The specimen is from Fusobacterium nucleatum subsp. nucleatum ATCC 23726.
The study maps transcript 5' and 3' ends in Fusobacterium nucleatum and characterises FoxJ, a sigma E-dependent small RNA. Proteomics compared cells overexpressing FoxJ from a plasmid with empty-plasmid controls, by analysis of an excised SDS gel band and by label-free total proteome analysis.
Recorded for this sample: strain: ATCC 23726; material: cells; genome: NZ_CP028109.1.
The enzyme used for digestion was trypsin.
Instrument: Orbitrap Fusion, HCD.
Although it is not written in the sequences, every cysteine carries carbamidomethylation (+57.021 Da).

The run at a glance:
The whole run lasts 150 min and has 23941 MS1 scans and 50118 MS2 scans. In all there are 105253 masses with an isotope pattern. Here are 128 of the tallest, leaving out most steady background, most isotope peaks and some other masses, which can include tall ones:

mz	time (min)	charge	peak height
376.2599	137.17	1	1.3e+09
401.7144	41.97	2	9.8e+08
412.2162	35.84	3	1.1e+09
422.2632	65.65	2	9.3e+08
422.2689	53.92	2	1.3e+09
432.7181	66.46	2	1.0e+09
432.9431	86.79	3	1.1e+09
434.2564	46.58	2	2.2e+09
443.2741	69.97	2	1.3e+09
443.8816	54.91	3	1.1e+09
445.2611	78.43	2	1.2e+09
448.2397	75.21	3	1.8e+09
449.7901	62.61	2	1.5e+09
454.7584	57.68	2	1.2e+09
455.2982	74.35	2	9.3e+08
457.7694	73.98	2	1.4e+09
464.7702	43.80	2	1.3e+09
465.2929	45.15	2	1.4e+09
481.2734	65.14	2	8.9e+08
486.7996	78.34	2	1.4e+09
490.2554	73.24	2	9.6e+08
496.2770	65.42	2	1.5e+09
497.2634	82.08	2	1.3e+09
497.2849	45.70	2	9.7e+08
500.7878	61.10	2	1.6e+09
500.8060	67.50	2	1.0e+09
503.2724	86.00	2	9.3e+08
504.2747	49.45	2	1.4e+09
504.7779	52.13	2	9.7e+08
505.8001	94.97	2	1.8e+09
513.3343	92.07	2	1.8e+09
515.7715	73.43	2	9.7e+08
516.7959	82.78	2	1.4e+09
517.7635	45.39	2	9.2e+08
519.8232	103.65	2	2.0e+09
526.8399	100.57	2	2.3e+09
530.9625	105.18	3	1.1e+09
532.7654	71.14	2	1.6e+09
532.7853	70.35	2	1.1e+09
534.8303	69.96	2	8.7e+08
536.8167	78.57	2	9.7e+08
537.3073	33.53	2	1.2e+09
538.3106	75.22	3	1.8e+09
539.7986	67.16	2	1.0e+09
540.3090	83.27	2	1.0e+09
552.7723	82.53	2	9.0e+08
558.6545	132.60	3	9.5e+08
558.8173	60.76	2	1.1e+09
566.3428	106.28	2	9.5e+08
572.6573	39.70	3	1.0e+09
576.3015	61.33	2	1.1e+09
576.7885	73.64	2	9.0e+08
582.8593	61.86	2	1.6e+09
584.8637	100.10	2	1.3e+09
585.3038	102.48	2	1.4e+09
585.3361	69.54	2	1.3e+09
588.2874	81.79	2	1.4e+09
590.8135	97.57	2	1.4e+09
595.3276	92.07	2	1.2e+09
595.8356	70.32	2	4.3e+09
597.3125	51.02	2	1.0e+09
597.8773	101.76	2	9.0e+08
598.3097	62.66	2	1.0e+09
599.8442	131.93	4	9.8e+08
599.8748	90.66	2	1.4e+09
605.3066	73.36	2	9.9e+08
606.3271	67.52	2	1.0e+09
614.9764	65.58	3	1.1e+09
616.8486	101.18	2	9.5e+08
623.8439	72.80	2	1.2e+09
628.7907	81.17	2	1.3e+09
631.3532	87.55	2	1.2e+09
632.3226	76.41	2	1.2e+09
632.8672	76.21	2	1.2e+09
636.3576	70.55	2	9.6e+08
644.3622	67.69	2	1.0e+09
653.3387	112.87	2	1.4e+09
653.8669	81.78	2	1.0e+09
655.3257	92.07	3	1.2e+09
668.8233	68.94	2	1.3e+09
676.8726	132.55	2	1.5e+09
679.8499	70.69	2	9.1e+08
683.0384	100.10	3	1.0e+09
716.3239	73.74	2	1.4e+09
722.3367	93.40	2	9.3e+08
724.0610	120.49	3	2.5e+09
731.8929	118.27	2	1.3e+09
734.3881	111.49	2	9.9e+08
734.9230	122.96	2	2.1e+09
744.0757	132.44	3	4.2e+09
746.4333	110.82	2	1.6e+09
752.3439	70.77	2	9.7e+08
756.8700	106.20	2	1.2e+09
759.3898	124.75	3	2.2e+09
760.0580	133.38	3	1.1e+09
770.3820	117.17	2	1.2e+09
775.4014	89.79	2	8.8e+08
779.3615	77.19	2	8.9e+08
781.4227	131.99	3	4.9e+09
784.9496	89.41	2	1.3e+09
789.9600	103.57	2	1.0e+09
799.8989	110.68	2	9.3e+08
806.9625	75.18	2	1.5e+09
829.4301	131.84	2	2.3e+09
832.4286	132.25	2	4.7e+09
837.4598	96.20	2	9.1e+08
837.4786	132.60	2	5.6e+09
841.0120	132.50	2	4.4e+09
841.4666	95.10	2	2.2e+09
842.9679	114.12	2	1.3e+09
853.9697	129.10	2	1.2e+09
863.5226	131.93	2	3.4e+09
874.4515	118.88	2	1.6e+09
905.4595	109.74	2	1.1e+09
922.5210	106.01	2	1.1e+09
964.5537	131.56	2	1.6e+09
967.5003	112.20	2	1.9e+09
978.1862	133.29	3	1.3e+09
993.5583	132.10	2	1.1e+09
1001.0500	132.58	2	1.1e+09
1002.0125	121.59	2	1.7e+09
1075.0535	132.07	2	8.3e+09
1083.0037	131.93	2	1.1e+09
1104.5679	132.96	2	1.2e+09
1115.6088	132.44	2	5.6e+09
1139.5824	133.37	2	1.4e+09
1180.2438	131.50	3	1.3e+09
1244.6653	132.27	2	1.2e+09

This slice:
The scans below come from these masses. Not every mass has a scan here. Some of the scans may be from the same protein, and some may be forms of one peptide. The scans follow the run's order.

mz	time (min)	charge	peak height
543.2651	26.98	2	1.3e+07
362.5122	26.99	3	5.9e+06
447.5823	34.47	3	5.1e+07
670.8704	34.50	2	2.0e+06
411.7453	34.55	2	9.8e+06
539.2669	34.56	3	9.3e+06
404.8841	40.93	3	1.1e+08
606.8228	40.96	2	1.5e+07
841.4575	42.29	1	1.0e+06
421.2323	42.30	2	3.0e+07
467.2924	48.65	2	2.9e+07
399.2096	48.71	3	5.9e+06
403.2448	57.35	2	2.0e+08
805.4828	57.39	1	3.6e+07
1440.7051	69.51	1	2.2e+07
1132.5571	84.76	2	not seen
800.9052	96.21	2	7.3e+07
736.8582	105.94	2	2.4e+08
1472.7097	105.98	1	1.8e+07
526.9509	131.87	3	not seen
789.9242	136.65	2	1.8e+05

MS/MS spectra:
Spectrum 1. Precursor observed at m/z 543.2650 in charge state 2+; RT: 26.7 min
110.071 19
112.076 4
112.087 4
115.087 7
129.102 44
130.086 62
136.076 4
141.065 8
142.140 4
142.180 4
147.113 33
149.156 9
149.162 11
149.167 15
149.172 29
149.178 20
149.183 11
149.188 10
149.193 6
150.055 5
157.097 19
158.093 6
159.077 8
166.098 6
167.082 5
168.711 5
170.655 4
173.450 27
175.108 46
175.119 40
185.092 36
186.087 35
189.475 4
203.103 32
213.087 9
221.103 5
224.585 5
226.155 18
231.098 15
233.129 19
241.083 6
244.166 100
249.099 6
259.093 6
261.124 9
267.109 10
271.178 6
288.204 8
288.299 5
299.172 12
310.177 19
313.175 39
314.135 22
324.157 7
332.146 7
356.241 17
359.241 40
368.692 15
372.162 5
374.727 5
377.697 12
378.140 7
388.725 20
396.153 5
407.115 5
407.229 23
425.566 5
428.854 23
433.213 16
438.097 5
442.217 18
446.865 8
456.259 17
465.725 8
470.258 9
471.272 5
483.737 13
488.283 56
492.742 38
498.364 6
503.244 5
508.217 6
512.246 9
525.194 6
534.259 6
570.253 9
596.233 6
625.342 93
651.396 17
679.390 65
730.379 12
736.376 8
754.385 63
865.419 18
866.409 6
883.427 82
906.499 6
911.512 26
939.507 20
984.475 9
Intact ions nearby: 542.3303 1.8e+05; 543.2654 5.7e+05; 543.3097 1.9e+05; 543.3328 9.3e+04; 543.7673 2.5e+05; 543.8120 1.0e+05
Match: TTEEHEALR (very high, 99%)
Fragment ions: 110.071 -> Imm-H; 112.087 -> Imm-R-NH3; 158.093 -> y1-NH3; 175.108 -> a2; 175.119 -> y1; 185.092 -> b2-H2O; 203.103 -> b2; 213.087 -> int TE-H2O; 231.098 -> int TE; 241.083 -> int EE-H2O; 249.099 -> int EH-H2O; 259.093 -> int EE; 267.109 -> int EH; 271.178 -> y2-NH3; 288.204 -> y2; 313.175 -> y5++; 314.135 -> b3-H2O; 332.146 -> b3; 359.241 -> y3; 368.692 -> y6-H2O++; 377.697 -> y6++; 378.140 -> int EEH-H2O; 396.153 -> int EEH; 433.213 -> y7-H2O++; 442.217 -> y7++; 483.737 -> y8-H2O++; 488.283 -> y4; 492.742 -> y8++; 525.194 -> int EEHE; 534.259 -> precursor-H2O++; 625.342 -> y5; 736.376 -> y6-H2O; 754.385 -> y6; 865.419 -> y7-H2O; 866.409 -> y7-NH3; 883.427 -> y7; 984.475 -> y8

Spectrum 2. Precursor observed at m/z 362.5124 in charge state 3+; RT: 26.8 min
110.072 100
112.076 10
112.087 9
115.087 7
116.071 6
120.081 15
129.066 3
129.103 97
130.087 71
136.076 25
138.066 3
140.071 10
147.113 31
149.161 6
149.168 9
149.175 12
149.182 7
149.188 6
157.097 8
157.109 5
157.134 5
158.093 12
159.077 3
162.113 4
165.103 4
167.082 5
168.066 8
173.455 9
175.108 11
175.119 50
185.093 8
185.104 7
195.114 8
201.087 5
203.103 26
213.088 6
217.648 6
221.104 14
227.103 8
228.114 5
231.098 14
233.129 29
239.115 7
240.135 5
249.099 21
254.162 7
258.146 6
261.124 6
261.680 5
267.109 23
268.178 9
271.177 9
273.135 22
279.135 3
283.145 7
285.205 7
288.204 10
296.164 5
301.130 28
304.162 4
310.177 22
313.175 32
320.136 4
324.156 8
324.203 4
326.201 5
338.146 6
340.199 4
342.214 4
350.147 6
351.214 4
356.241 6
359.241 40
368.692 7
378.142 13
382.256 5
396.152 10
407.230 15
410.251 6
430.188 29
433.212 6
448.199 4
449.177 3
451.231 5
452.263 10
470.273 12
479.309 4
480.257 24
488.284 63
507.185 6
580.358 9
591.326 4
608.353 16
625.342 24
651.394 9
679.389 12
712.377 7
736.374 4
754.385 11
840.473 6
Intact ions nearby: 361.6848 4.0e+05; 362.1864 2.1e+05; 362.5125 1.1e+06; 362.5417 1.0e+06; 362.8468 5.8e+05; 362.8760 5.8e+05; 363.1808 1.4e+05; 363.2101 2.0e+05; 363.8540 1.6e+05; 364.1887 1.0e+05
Same neutral mass as scan 1, at another charge and at about the same time. Recurring here: scan 1's b2, y1, y2, y3, y4, y5, y5++ and y6.
Match: TTEEHEALR (very high, 99%)
Fragment ions: 110.072 -> Imm-H; 112.087 -> Imm-R-NH3; 157.109 -> y1-H2O; 158.093 -> y1-NH3; 175.108 -> a2; 175.119 -> y1; 185.093 -> b2-H2O; 203.103 -> b2; 271.177 -> y2-NH3; 288.204 -> y2; 313.175 -> y5++; 320.136 -> int HEA-H2O; 338.146 -> int HEA; 342.214 -> y3-NH3; 359.241 -> y3; 368.692 -> y6-H2O++; 378.142 -> int EEH-H2O; 396.152 -> int EEH; 433.212 -> y7-H2O++; 451.231 -> int HEAL; 470.273 -> y4-H2O; 488.284 -> y4; 625.342 -> y5; 736.374 -> y6-H2O; 754.385 -> y6

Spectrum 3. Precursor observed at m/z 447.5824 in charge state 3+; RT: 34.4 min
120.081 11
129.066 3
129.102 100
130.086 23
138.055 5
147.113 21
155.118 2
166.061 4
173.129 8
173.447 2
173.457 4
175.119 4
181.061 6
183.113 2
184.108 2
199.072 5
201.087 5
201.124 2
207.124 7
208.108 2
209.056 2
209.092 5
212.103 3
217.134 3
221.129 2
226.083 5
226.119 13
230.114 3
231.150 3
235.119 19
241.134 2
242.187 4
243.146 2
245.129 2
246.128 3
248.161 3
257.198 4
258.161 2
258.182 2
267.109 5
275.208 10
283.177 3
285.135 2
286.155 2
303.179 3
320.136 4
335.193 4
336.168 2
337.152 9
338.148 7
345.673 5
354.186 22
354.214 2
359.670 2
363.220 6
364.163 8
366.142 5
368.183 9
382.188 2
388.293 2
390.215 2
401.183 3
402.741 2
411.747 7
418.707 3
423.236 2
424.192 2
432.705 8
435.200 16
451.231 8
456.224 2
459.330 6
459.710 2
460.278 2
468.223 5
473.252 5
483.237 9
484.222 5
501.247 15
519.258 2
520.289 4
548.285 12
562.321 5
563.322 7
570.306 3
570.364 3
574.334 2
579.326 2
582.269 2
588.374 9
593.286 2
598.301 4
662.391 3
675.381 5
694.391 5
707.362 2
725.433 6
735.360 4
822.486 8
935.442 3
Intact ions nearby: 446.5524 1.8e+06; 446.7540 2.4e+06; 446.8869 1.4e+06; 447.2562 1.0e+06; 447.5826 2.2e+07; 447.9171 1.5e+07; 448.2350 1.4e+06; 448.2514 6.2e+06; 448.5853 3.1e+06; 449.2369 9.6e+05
Match: ENKFPHEAIKK (very high, 99%)
Fragment ions: 120.081 -> Imm-F; 129.102 -> y1-H2O; 130.086 -> y1-NH3; 147.113 -> y1; 226.083 -> b2-H2O; 257.198 -> y2-H2O; 258.182 -> y2-NH3; 275.208 -> y2; 320.136 -> int HEA-H2O; 338.148 -> int HEA; 354.214 -> y6-H2O++; 363.220 -> y6++; 364.163 -> int PHE; 368.183 -> b6-H2O++; 382.188 -> int FPH; 388.293 -> y3; 390.215 -> int NKF; 402.741 -> y7-H2O++; 411.747 -> y7++; 432.705 -> b7-H2O++; 435.200 -> int PHEA; 451.231 -> int HEAI; 459.330 -> y4; 468.223 -> b8-H2O++; 501.247 -> b4-H2O; 519.258 -> b4; 548.285 -> int PHEAI; 570.364 -> y5-H2O; 588.374 -> y5; 598.301 -> b5-H2O; 725.433 -> y6; 735.360 -> b6-H2O; 822.486 -> y7; 935.442 -> b8-H2O

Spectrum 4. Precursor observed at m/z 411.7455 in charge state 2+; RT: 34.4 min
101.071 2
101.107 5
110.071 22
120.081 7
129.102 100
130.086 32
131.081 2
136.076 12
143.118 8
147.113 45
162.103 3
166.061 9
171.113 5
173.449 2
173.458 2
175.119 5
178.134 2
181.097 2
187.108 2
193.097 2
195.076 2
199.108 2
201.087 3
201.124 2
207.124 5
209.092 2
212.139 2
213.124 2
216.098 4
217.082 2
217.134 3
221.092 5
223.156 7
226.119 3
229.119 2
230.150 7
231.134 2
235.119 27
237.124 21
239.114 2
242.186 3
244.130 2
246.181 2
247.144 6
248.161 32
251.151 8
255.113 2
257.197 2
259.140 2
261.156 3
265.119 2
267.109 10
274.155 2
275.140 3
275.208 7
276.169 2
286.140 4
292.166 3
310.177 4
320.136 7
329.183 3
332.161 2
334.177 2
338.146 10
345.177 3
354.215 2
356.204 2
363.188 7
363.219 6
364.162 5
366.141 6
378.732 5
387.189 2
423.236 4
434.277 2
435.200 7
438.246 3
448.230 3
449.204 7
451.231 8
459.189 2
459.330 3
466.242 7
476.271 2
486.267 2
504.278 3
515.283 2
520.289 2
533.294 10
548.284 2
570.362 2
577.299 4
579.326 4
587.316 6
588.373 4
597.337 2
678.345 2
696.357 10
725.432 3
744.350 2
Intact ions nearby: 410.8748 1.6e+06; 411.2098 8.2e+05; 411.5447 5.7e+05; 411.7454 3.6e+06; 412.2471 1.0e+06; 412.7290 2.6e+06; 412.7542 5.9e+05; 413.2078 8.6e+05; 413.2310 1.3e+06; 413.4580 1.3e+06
Against scan 3, this peptide measures about 518.25 Da lighter. Shared peaks include scan 3's y1, y2, y4, y5, y6 and y6++.
Match: PHEAIKK (very high, 99%)
Fragment ions: 101.107 -> Imm-K; 110.071 -> Imm-H; 129.102 -> y1-H2O; 130.086 -> y1-NH3; 147.113 -> y1; 207.124 -> a2; 235.119 -> b2; 257.197 -> y2-H2O; 275.208 -> y2; 320.136 -> int HEA-H2O; 338.146 -> int HEA; 354.215 -> y6-H2O++; 363.219 -> y6++; 364.162 -> b3; 435.200 -> b4; 451.231 -> int HEAI; 459.330 -> y4; 520.289 -> a5; 548.284 -> b5; 570.362 -> y5-H2O; 588.373 -> y5; 725.432 -> y6

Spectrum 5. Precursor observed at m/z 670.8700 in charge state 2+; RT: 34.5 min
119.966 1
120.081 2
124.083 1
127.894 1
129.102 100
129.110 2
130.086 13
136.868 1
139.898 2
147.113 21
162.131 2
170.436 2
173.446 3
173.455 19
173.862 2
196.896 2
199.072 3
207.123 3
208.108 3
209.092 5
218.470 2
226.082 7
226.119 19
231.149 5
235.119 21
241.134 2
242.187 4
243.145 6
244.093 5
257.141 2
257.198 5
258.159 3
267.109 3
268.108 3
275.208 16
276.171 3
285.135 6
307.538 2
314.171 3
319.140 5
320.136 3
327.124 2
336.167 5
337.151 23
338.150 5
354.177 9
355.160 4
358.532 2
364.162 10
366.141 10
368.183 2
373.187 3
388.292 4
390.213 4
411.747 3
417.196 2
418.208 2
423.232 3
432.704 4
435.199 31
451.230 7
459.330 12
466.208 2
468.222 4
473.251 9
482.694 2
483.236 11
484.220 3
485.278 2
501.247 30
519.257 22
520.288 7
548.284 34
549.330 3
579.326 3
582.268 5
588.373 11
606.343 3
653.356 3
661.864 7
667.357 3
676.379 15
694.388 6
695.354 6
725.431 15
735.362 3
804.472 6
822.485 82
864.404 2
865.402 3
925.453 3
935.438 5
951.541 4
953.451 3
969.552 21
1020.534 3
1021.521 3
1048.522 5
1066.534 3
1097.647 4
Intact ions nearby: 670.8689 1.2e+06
Same neutral mass as scan 3, in a different charge state and at about the same time. The peaks in common include scan 3's y1, y2, y3, y4, y5, y6, y7 and y7++.
Match: ENKFPHEAIKK (very high, 99%)
Fragment ions: 120.081 -> Imm-F; 129.102 -> y1-H2O; 130.086 -> y1-NH3; 147.113 -> y1; 207.123 -> int PH-CO; 226.082 -> b2-H2O; 235.119 -> int PH; 242.187 -> int IK; 243.145 -> int NK; 244.093 -> b2; 257.198 -> y2-H2O; 267.109 -> int HE; 275.208 -> y2; 276.171 -> int KF; 314.171 -> int EAI; 354.177 -> b3-H2O; 355.160 -> b3-NH3; 364.162 -> int PHE; 368.183 -> b6-H2O++; 388.292 -> y3; 390.213 -> int NKF; 411.747 -> y7++; 432.704 -> b7-H2O++; 435.199 -> int PHEA; 451.230 -> int HEAI; 459.330 -> y4; 468.222 -> b8-H2O++; 485.278 -> y8++; 501.247 -> b4-H2O; 519.257 -> b4; 548.284 -> int PHEAI; 549.330 -> y9++; 588.373 -> y5; 606.343 -> y10++; 661.864 -> precursor-H2O++; 676.379 -> int PHEAIK; 725.431 -> y6; 735.362 -> b6-H2O; 804.472 -> y7-H2O; 822.485 -> y7; 864.404 -> b7-H2O; 925.453 -> a8; 935.438 -> b8-H2O; 951.541 -> y8-H2O; 953.451 -> b8; 969.552 -> y8; 1048.522 -> b9-H2O; 1066.534 -> b9; 1097.647 -> y9

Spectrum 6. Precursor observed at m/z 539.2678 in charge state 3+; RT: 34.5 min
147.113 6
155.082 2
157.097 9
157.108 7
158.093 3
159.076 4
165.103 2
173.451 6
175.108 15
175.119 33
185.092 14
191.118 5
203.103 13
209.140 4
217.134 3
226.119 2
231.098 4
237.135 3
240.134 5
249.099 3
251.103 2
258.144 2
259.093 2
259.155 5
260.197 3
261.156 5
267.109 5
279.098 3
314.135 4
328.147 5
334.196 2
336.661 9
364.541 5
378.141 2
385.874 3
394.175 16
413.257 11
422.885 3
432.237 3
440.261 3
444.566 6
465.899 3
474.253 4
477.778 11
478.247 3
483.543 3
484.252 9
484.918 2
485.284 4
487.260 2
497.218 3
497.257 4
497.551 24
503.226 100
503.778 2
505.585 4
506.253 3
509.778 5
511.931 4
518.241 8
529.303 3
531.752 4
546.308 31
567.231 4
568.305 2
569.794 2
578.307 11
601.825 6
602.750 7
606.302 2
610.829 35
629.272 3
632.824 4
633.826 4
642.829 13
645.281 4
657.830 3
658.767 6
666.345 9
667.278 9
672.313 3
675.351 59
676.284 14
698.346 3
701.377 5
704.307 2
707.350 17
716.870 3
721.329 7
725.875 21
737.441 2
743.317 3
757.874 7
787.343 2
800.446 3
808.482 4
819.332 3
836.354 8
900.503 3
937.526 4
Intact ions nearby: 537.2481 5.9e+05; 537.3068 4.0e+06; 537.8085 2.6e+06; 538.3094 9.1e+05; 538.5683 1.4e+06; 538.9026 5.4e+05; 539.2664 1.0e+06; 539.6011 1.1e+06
Relative to scan 1, this peptide measures about 530.27 Da heavier. Recurring here: that scan's b2 and y1. Moved by the same mass, divided by the ion's charge: that scan's y5++ to 578.307 (y9++ here), y6++ to 642.829 (y10++ here), y7++ to 707.350 (y11++ here), y8++ to 757.874 (y12++ here).
Match: TTEEHEALRM(ox)QVR (very high, 99%)
Fragment ions: 157.108 -> y1-H2O; 158.093 -> y1-NH3; 175.108 -> a2; 175.119 -> y1; 185.092 -> b2-H2O; 203.103 -> b2; 314.135 -> b3-H2O; 477.778 -> y8-CH4SO++; 485.284 -> y4-CH4SO; 505.585 -> y12+++; 509.778 -> y8++; 546.308 -> y9-CH4SO++; 569.794 -> y9-NH3++; 578.307 -> y9++; 610.829 -> y10-CH4SO++; 633.826 -> y10-H2O++; 642.829 -> y10++; 675.351 -> y11-CH4SO++; 698.346 -> y11-H2O++; 707.350 -> y11++; 725.875 -> y12-CH4SO++; 757.874 -> y12++

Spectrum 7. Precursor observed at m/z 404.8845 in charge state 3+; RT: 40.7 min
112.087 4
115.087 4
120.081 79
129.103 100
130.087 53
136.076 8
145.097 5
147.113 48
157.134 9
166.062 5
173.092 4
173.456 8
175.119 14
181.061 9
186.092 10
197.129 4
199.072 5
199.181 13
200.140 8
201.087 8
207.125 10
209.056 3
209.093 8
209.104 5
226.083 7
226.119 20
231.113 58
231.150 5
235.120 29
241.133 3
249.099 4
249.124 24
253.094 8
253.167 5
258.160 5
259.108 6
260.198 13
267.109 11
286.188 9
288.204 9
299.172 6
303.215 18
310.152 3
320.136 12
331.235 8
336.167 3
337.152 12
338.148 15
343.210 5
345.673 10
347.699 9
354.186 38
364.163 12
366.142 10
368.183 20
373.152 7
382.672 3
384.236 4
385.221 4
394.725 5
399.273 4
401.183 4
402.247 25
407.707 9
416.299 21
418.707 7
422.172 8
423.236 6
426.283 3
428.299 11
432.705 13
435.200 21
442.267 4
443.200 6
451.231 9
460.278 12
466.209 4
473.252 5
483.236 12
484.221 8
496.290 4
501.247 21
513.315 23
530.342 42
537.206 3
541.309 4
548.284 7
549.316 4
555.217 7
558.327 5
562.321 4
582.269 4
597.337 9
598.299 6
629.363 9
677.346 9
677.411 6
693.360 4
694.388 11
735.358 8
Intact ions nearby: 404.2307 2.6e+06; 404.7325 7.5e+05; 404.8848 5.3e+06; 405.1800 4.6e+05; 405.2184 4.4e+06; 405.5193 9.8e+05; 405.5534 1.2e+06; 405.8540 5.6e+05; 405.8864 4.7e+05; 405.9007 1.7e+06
Compared with scan 3, this peptide measures about 128.09 Da lighter. Shared peaks include that scan's y1. Shifted by that mass, divided by the ion's charge: scan 3's y3 to 260.198 (y2 here), y4 to 331.235 (y3 here), y5 to 460.278 (y4 here), y6 to 597.337 (y5 here), y6++ to 299.172 (y5++ here).
Match: ENKFPHEAIK (very high, 99%)
Fragment ions: 120.081 -> Imm-F; 129.103 -> y1-H2O; 130.087 -> y1-NH3; 147.113 -> y1; 226.083 -> b2-H2O; 260.198 -> y2; 299.172 -> y5++; 320.136 -> int HEA-H2O; 331.235 -> y3; 338.148 -> int HEA; 347.699 -> y6++; 364.163 -> int PHE; 368.183 -> b6-H2O++; 432.705 -> b7-H2O++; 435.200 -> int PHEA; 442.267 -> y4-H2O; 451.231 -> int HEAI; 460.278 -> y4; 501.247 -> b4-H2O; 548.284 -> int PHEAI; 597.337 -> y5; 598.299 -> b5-H2O; 694.388 -> y6; 735.358 -> b6-H2O

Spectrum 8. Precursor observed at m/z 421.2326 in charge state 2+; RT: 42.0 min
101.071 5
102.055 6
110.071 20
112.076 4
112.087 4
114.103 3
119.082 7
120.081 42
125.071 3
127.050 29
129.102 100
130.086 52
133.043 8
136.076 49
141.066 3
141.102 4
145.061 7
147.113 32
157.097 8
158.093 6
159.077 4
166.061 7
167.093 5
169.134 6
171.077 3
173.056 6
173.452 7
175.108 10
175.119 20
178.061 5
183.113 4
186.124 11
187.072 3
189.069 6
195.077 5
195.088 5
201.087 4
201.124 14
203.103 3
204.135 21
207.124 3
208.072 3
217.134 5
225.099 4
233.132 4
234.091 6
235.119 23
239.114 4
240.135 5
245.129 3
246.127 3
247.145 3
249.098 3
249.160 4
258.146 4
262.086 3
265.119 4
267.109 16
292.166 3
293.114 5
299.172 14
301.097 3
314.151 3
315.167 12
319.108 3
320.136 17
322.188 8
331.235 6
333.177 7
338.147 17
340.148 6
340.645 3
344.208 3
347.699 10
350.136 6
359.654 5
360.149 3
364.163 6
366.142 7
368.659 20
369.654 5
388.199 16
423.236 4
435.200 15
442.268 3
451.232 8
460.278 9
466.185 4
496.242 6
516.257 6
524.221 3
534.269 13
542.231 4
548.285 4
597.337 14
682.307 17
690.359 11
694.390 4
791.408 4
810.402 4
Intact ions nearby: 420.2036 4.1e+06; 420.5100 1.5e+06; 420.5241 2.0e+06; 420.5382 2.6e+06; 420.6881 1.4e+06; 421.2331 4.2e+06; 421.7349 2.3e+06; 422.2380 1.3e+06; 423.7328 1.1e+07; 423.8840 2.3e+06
Against scan 7, this peptide measures about 371.18 Da lighter. The peaks in common include that scan's y1, y3, y4, y5, y5++, y6 and y6++.
Match: FPHEAIK (very high, 98%)
Fragment ions: 102.055 -> Imm-E; 110.071 -> Imm-H; 120.081 -> Imm-F; 129.102 -> y1-H2O; 130.086 -> y1-NH3; 147.113 -> y1; 217.134 -> a2; 245.129 -> b2; 299.172 -> y5++; 320.136 -> int HEA-H2O; 331.235 -> y3; 338.147 -> int HEA; 347.699 -> y6++; 364.163 -> int PHE; 435.200 -> int PHEA; 442.268 -> y4-H2O; 451.232 -> int HEAI; 460.278 -> y4; 548.285 -> int PHEAI; 597.337 -> y5; 694.390 -> y6
Another precursor seems to contribute: GDIYKGEYEGK, charge 3, m/z 420.20; its peaks: 173.056 -> b2; 204.135 -> y2; 333.177 -> y3; 496.242 -> y4; 682.307 -> y6; 810.402 -> y7

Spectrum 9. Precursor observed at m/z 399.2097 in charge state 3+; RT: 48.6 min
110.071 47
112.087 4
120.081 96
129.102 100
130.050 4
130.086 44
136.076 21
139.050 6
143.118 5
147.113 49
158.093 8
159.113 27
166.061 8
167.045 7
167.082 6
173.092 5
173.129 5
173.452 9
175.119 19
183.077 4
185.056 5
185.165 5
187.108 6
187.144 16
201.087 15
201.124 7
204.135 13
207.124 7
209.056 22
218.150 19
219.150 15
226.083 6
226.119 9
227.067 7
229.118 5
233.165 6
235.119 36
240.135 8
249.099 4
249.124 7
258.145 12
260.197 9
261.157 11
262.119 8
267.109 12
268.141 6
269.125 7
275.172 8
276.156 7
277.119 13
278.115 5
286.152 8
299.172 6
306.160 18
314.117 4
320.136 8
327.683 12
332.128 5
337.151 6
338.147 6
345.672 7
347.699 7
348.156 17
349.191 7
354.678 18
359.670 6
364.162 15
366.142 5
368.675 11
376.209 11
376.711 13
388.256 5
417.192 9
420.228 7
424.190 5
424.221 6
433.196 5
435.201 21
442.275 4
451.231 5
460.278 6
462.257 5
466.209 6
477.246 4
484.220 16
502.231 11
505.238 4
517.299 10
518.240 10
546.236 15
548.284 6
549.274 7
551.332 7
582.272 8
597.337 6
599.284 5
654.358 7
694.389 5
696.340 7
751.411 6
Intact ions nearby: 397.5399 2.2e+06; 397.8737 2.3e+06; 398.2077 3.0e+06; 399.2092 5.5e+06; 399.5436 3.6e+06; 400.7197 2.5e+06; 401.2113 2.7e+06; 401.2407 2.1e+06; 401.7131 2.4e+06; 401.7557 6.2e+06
Relative to scan 7, this peptide measures about 17.02 Da lighter. Recurring here: scan 7's y1, y2, y4, y5, y5++, y6 and y6++.
Match: EN(-nh3)KFPHEAIK (moderate, 75%); alternatively something unlisted (very low, 25%)
Fragment ions: 110.071 -> Imm-H; 120.081 -> Imm-F; 129.102 -> y1-H2O; 130.086 -> y1-NH3; 147.113 -> y1; 209.056 -> b2-H2O; 227.067 -> b2; 260.197 -> y2; 299.172 -> y5++; 320.136 -> int HEA-H2O; 337.151 -> b3-H2O; 338.147 -> int HEA; 347.699 -> y6++; 359.670 -> b6-H2O++; 364.162 -> int PHE; 368.675 -> b6++; 424.190 -> b7-H2O++; 433.196 -> b7++; 435.201 -> int PHEA; 451.231 -> int HEAI; 460.278 -> y4; 484.220 -> b4-H2O; 502.231 -> b4; 548.284 -> int PHEAI; 597.337 -> y5; 599.284 -> b5; 694.389 -> y6

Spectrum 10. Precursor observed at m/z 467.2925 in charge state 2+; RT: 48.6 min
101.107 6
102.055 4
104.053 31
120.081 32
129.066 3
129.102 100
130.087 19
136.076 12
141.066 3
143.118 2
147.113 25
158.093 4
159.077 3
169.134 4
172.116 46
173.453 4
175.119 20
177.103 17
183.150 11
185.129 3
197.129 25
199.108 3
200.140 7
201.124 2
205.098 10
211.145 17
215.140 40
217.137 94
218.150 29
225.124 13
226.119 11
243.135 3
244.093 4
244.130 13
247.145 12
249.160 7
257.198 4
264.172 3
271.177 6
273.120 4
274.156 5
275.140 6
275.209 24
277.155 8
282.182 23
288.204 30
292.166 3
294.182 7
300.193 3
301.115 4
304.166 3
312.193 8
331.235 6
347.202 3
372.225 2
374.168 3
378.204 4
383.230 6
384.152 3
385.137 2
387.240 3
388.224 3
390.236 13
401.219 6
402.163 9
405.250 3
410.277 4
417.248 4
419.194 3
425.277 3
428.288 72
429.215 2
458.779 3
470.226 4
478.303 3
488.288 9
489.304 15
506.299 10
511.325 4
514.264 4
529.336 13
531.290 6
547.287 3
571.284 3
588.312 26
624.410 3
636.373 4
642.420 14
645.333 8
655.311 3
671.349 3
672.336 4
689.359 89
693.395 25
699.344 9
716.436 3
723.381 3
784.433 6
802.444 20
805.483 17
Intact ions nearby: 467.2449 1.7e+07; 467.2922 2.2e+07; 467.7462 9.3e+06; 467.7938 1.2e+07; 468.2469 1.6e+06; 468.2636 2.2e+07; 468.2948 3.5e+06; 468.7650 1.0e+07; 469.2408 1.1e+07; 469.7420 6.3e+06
Match: KYLTPLAK (very high, 99%)
Fragment ions: 101.107 -> a1; 129.102 -> y1-H2O; 130.087 -> y1-NH3; 136.076 -> Imm-Y; 147.113 -> y1; 200.140 -> y2-H2O; 201.124 -> y2-NH3; 218.150 -> y2; 264.172 -> a2; 274.156 -> b2-H2O; 275.140 -> b2-NH3; 282.182 -> int PLA; 292.166 -> b2; 294.182 -> int LTP-H2O; 312.193 -> int LTP; 331.235 -> y3; 378.204 -> int YLT; 383.230 -> int TPLA; 387.240 -> b3-H2O; 388.224 -> b3-NH3; 405.250 -> b3; 410.277 -> y4-H2O; 425.277 -> int LTPL; 428.288 -> y4; 458.779 -> precursor-NH3++; 478.303 -> a4; 488.288 -> b4-H2O; 506.299 -> b4; 511.325 -> y5-H2O; 529.336 -> y5; 624.410 -> y6-H2O; 642.420 -> y6; 716.436 -> b6; 805.483 -> y7
Another precursor seems to contribute: MLTGNEIR, charge 2, m/z 467.25; its peaks: 175.119 -> y1; 288.204 -> y2; 417.248 -> y3; 531.290 -> y4; 588.312 -> y5; 689.359 -> y6; 802.444 -> y7

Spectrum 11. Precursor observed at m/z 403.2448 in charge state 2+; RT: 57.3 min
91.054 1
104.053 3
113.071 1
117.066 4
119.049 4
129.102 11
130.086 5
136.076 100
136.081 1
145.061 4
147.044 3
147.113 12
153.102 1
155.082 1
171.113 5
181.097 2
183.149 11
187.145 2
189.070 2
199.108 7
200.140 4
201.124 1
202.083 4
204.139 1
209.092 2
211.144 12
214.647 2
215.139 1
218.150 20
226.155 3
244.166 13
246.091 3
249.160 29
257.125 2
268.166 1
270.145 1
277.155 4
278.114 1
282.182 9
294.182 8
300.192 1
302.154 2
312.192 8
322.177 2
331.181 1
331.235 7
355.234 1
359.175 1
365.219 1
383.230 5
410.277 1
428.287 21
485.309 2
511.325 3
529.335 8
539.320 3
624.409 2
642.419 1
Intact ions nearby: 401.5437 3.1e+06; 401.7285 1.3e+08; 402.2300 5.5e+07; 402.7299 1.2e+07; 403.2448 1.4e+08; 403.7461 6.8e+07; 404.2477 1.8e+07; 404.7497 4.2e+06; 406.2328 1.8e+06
Relative to scan 10, this peptide measures about 128.10 Da lighter. Shared peaks include scan 10's y1, y2, y3, y4, y5 and y6. Shifted by that mass: that scan's b3 to 277.155 (b2 here).
Match: YLTPLAK (very high, 99%)
Fragment ions: 129.102 -> y1-H2O; 130.086 -> y1-NH3; 136.076 -> Imm-Y; 147.113 -> y1; 171.113 -> int TP-CO; 181.097 -> int TP-H2O; 183.149 -> int PL-CO; 187.145 -> int LT-CO; 199.108 -> int TP; 200.140 -> y2-H2O; 201.124 -> y2-NH3; 211.144 -> int PL; 214.647 -> y4++; 215.139 -> int LT; 218.150 -> y2; 249.160 -> a2; 277.155 -> b2; 282.182 -> int PLA; 294.182 -> int LTP-H2O; 312.192 -> int LTP; 331.235 -> y3; 383.230 -> int TPLA; 410.277 -> y4-H2O; 428.287 -> y4; 511.325 -> y5-H2O; 529.335 -> y5; 624.409 -> y6-H2O; 642.419 -> y6

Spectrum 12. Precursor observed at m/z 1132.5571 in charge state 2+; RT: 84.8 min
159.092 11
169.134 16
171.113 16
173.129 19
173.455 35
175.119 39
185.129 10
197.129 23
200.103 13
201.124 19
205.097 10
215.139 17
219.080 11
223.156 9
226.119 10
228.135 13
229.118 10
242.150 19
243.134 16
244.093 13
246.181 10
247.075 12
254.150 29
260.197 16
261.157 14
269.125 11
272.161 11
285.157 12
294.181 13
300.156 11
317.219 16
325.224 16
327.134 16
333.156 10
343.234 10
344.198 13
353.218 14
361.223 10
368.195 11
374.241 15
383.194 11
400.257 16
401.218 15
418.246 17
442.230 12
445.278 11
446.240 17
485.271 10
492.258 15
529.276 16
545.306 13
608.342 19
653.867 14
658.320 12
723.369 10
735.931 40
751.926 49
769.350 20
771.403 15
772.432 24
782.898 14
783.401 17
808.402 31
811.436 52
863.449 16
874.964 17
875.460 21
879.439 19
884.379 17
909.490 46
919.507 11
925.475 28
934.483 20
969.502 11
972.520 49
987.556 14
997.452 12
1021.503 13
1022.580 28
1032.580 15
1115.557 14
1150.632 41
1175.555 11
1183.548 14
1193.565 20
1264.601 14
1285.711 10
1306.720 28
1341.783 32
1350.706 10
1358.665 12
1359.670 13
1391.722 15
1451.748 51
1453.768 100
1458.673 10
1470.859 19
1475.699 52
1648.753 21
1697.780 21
Match: LGAFGLTEPNAGSDAGGTETTAVK (high, 90%)
Fragment ions: 171.113 -> b2; 242.150 -> b3; 246.181 -> y2; 317.219 -> y3; 400.257 -> y4-H2O; 418.246 -> a5; 446.240 -> b5; 771.403 -> b8-H2O; 863.449 -> y9; 934.483 -> y10; 1175.555 -> y13-H2O; 1193.565 -> y13; 1264.601 -> y14; 1475.699 -> y16

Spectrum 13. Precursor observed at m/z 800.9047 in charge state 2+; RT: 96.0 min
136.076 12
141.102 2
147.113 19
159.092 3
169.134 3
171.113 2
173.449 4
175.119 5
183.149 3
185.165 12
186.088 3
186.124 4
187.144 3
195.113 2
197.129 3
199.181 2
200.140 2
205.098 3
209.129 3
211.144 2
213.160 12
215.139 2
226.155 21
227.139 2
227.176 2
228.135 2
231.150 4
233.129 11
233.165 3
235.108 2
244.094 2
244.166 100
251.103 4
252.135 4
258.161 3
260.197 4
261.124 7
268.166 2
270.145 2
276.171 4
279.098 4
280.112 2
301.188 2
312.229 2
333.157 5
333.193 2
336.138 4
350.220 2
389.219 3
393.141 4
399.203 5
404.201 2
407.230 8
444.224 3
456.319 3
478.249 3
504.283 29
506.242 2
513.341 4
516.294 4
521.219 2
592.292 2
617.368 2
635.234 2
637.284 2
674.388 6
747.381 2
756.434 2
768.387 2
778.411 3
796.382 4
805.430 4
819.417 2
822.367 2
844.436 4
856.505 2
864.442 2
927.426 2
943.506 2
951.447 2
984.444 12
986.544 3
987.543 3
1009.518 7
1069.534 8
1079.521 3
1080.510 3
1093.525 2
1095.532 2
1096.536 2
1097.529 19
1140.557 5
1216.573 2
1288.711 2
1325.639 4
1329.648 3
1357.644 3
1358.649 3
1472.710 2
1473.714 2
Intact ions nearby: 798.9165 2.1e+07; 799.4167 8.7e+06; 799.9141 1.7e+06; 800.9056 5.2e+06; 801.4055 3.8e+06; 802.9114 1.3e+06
Match: KFGQMGFMGLPYPK (very high, 99%)
Fragment ions: 136.076 -> Imm-Y; 147.113 -> y1; 171.113 -> int GL; 183.149 -> int LP-CO; 186.088 -> int GQ; 205.098 -> int FG; 211.144 -> int LP; 226.155 -> y2-H2O; 227.139 -> y2-NH3; 233.129 -> int PY-CO; 244.166 -> y2; 258.161 -> b2-H2O; 261.124 -> int PY; 268.166 -> int GLP; 276.171 -> b2; 333.157 -> int FGQ; 333.193 -> b3; 336.138 -> int MGF; 389.219 -> y3-H2O; 399.203 -> int MGLP; 407.230 -> y3; 444.224 -> b4-NH3; 504.283 -> y4; 592.292 -> b5; 617.368 -> y5; 674.388 -> y6; 768.387 -> a7; 796.382 -> b7; 805.430 -> y7; 927.426 -> b8; 984.444 -> b9; 1009.518 -> y9; 1069.534 -> a10; 1079.521 -> b10-H2O; 1080.510 -> b10-NH3; 1097.529 -> b10; 1140.557 -> y10; 1325.639 -> y12; 1329.648 -> a12; 1357.644 -> b12; 1358.649 -> b12 iso1; 1472.710 -> y13; 1473.714 -> y13 iso1

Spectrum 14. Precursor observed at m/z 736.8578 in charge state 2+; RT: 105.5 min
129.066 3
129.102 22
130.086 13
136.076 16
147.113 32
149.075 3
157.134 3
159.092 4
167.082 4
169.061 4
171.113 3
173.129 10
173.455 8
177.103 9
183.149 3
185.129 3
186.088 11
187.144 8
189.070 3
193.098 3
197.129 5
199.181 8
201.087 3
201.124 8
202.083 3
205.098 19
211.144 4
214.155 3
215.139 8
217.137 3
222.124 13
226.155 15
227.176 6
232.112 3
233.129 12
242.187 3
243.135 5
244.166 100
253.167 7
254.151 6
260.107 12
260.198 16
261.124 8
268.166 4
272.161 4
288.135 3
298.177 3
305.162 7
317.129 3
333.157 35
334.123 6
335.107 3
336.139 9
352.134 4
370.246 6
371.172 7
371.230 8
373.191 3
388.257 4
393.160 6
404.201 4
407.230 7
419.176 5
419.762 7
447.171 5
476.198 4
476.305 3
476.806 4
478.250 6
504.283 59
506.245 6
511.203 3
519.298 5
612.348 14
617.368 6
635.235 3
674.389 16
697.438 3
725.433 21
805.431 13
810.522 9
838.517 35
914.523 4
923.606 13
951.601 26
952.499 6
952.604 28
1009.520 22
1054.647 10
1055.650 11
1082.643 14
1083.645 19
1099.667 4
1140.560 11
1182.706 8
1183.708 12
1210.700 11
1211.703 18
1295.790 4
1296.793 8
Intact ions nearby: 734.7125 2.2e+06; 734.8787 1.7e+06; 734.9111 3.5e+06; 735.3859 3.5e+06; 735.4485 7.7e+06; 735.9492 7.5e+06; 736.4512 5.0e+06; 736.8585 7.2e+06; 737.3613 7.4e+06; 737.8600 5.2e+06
Relative to scan 13, this peptide measures about 128.09 Da lighter. The peaks in common include that scan's y2, y3, y4, y5, y6, y7, y9 and y10. Moved by the same mass: that scan's b3 to 205.098 (b2 here).
Match: FGQMGFMGLPYPK (very high, 99%)
Fragment ions: 129.102 -> y1-H2O; 130.086 -> y1-NH3; 136.076 -> Imm-Y; 147.113 -> y1; 177.103 -> a2; 205.098 -> b2; 226.155 -> y2-H2O; 244.166 -> y2; 268.166 -> int GLP; 305.162 -> a3; 317.129 -> int GQM; 333.157 -> b3; 336.139 -> int MGF; 393.160 -> int GFMG; 407.230 -> y3; 447.171 -> b4-NH3; 504.283 -> y4; 617.368 -> y5; 674.389 -> y6; 805.431 -> y7; 952.499 -> y8; 1009.520 -> y9; 1140.560 -> y10
Another precursor seems to contribute: IRGVGELLLMQIK, charge 2, m/z 735.45; its peaks: 260.198 -> y2; 388.257 -> y3; 519.298 -> y4; 612.348 -> b6; 725.433 -> b7; 838.517 -> b8; 951.601 -> b9; 1082.643 -> b10; 1210.700 -> b11

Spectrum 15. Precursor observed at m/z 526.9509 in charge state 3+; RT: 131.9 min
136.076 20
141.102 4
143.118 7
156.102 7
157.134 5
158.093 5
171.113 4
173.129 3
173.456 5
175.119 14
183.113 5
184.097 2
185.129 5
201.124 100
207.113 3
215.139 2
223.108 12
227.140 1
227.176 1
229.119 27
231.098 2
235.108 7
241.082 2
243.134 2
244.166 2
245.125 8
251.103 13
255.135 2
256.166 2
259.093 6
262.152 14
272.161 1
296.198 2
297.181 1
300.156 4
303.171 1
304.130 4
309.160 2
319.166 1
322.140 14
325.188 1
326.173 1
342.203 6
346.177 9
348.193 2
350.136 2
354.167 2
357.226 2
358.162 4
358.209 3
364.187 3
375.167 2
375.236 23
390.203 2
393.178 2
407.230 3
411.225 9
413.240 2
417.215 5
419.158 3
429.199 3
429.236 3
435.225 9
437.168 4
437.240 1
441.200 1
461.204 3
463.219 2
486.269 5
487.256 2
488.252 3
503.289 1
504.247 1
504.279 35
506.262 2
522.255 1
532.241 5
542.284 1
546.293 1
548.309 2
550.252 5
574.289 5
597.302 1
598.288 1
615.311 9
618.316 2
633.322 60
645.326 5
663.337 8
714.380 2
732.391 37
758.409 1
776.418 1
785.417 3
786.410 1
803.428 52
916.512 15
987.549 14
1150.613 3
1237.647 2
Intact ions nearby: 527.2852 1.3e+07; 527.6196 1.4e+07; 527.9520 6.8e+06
Match: DILSYAIAVEELSR (very high, 99%)
Fragment ions: 136.076 -> Imm-Y; 143.118 -> int AV-CO; 157.134 -> int AI-CO; 158.093 -> y1-NH3; 171.113 -> int AV; 175.119 -> y1; 185.129 -> int AI; 201.124 -> a2; 207.113 -> int YA-CO; 215.139 -> int EL-CO; 223.108 -> int SY-CO; 227.176 -> int IL; 229.119 -> b2; 231.098 -> int EE-CO; 235.108 -> int YA; 241.082 -> int EE-H2O; 243.134 -> int EL; 245.125 -> y2-NH3; 251.103 -> int SY; 256.166 -> int AIA; 259.093 -> int EE; 262.152 -> y2; 300.156 -> int AVE; 304.130 -> int SYA-H2O; 322.140 -> int SYA; 342.203 -> b3; 346.177 -> int LSY-H2O; 348.193 -> int YAI; 357.226 -> y3-H2O; 358.162 -> int VEE; 358.209 -> y3-NH3; 364.187 -> int LSY; 375.236 -> y3; 411.225 -> b4-H2O; 413.240 -> int IAVE; 429.199 -> int AVEE; 429.236 -> b4; 435.225 -> int LSYA; 486.269 -> y4-H2O; 487.256 -> y4-NH3; 504.279 -> y4; 574.289 -> b5-H2O; 615.311 -> y5-H2O; 633.322 -> y5; 645.326 -> b6-H2O; 663.337 -> b6; 714.380 -> y6-H2O; 732.391 -> y6; 758.409 -> b7-H2O; 776.418 -> b7; 785.417 -> y7-H2O; 803.428 -> y7; 916.512 -> y8; 987.549 -> y9; 1150.613 -> y10; 1237.647 -> y11

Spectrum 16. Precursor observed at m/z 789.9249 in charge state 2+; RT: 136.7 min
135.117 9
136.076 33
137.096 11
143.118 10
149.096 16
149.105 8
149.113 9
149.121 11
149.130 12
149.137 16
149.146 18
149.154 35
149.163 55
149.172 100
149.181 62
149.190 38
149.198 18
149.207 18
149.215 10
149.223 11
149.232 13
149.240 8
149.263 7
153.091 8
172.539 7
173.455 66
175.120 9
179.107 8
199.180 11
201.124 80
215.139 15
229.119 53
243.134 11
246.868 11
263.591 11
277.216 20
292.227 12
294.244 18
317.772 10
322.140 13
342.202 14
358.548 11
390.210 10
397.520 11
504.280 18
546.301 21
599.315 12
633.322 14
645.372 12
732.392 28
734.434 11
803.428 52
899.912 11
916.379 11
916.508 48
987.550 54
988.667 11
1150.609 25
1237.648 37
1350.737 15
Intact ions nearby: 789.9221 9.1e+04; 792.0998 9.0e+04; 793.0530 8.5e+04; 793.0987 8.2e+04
The same neutral mass as scan 15, in a different charge state, but 5 min later. Recurring here: that scan's y4, y5, y6, y7, y8, y9, y10 and y11.
Match: DILSYAIAVEELSR (very high, 99%)
Fragment ions: 136.076 -> Imm-Y; 175.120 -> y1; 201.124 -> a2; 229.119 -> b2; 322.140 -> int SYA; 342.202 -> b3; 504.280 -> y4; 633.322 -> y5; 732.392 -> y6; 803.428 -> y7; 916.508 -> y8; 987.550 -> y9; 1150.609 -> y10; 1237.648 -> y11; 1350.737 -> y12

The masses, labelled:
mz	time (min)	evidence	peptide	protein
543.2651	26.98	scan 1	TTEEHEALR	bcd
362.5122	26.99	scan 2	TTEEHEALR	bcd
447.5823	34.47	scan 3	ENKFPHEAIKK	bcd
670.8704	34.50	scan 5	ENKFPHEAIKK	bcd
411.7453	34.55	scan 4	PHEAIKK	bcd
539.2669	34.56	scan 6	TTEEHEALRM(ox)QVR	bcd
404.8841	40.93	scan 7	ENKFPHEAIK	bcd
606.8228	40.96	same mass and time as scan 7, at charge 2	ENKFPHEAIK	bcd
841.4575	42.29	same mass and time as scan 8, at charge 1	FPHEAIK	bcd
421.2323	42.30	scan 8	FPHEAIK	bcd
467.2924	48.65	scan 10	KYLTPLAK	bcd
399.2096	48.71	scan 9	EN(-nh3)KFPHEAIK (uncertain)	bcd, if the peptide is right
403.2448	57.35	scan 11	YLTPLAK	bcd
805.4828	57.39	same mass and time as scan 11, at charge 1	YLTPLAK	bcd
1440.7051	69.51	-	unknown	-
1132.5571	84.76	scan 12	LGAFGLTEPNAGSDAGGTETTAVK	bcd
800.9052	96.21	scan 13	KFGQMGFMGLPYPK	bcd
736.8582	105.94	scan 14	FGQMGFMGLPYPK	bcd
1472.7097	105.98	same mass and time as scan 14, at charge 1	FGQMGFMGLPYPK	bcd
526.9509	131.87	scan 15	DILSYAIAVEELSR	bcd
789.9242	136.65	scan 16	DILSYAIAVEELSR	bcd

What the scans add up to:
- Scans 1, 2, 3, 4, 5, 6, 7, 8, 10, 11, 12, 13, 14, 15 and 16: 12 peptides of Rubredoxin (bcd, D5RDA0). These scans cover residues 5-17, 34-57, 65-78, 109-116 and 120-143 of its 636 residues. Scan 9 may belong here too.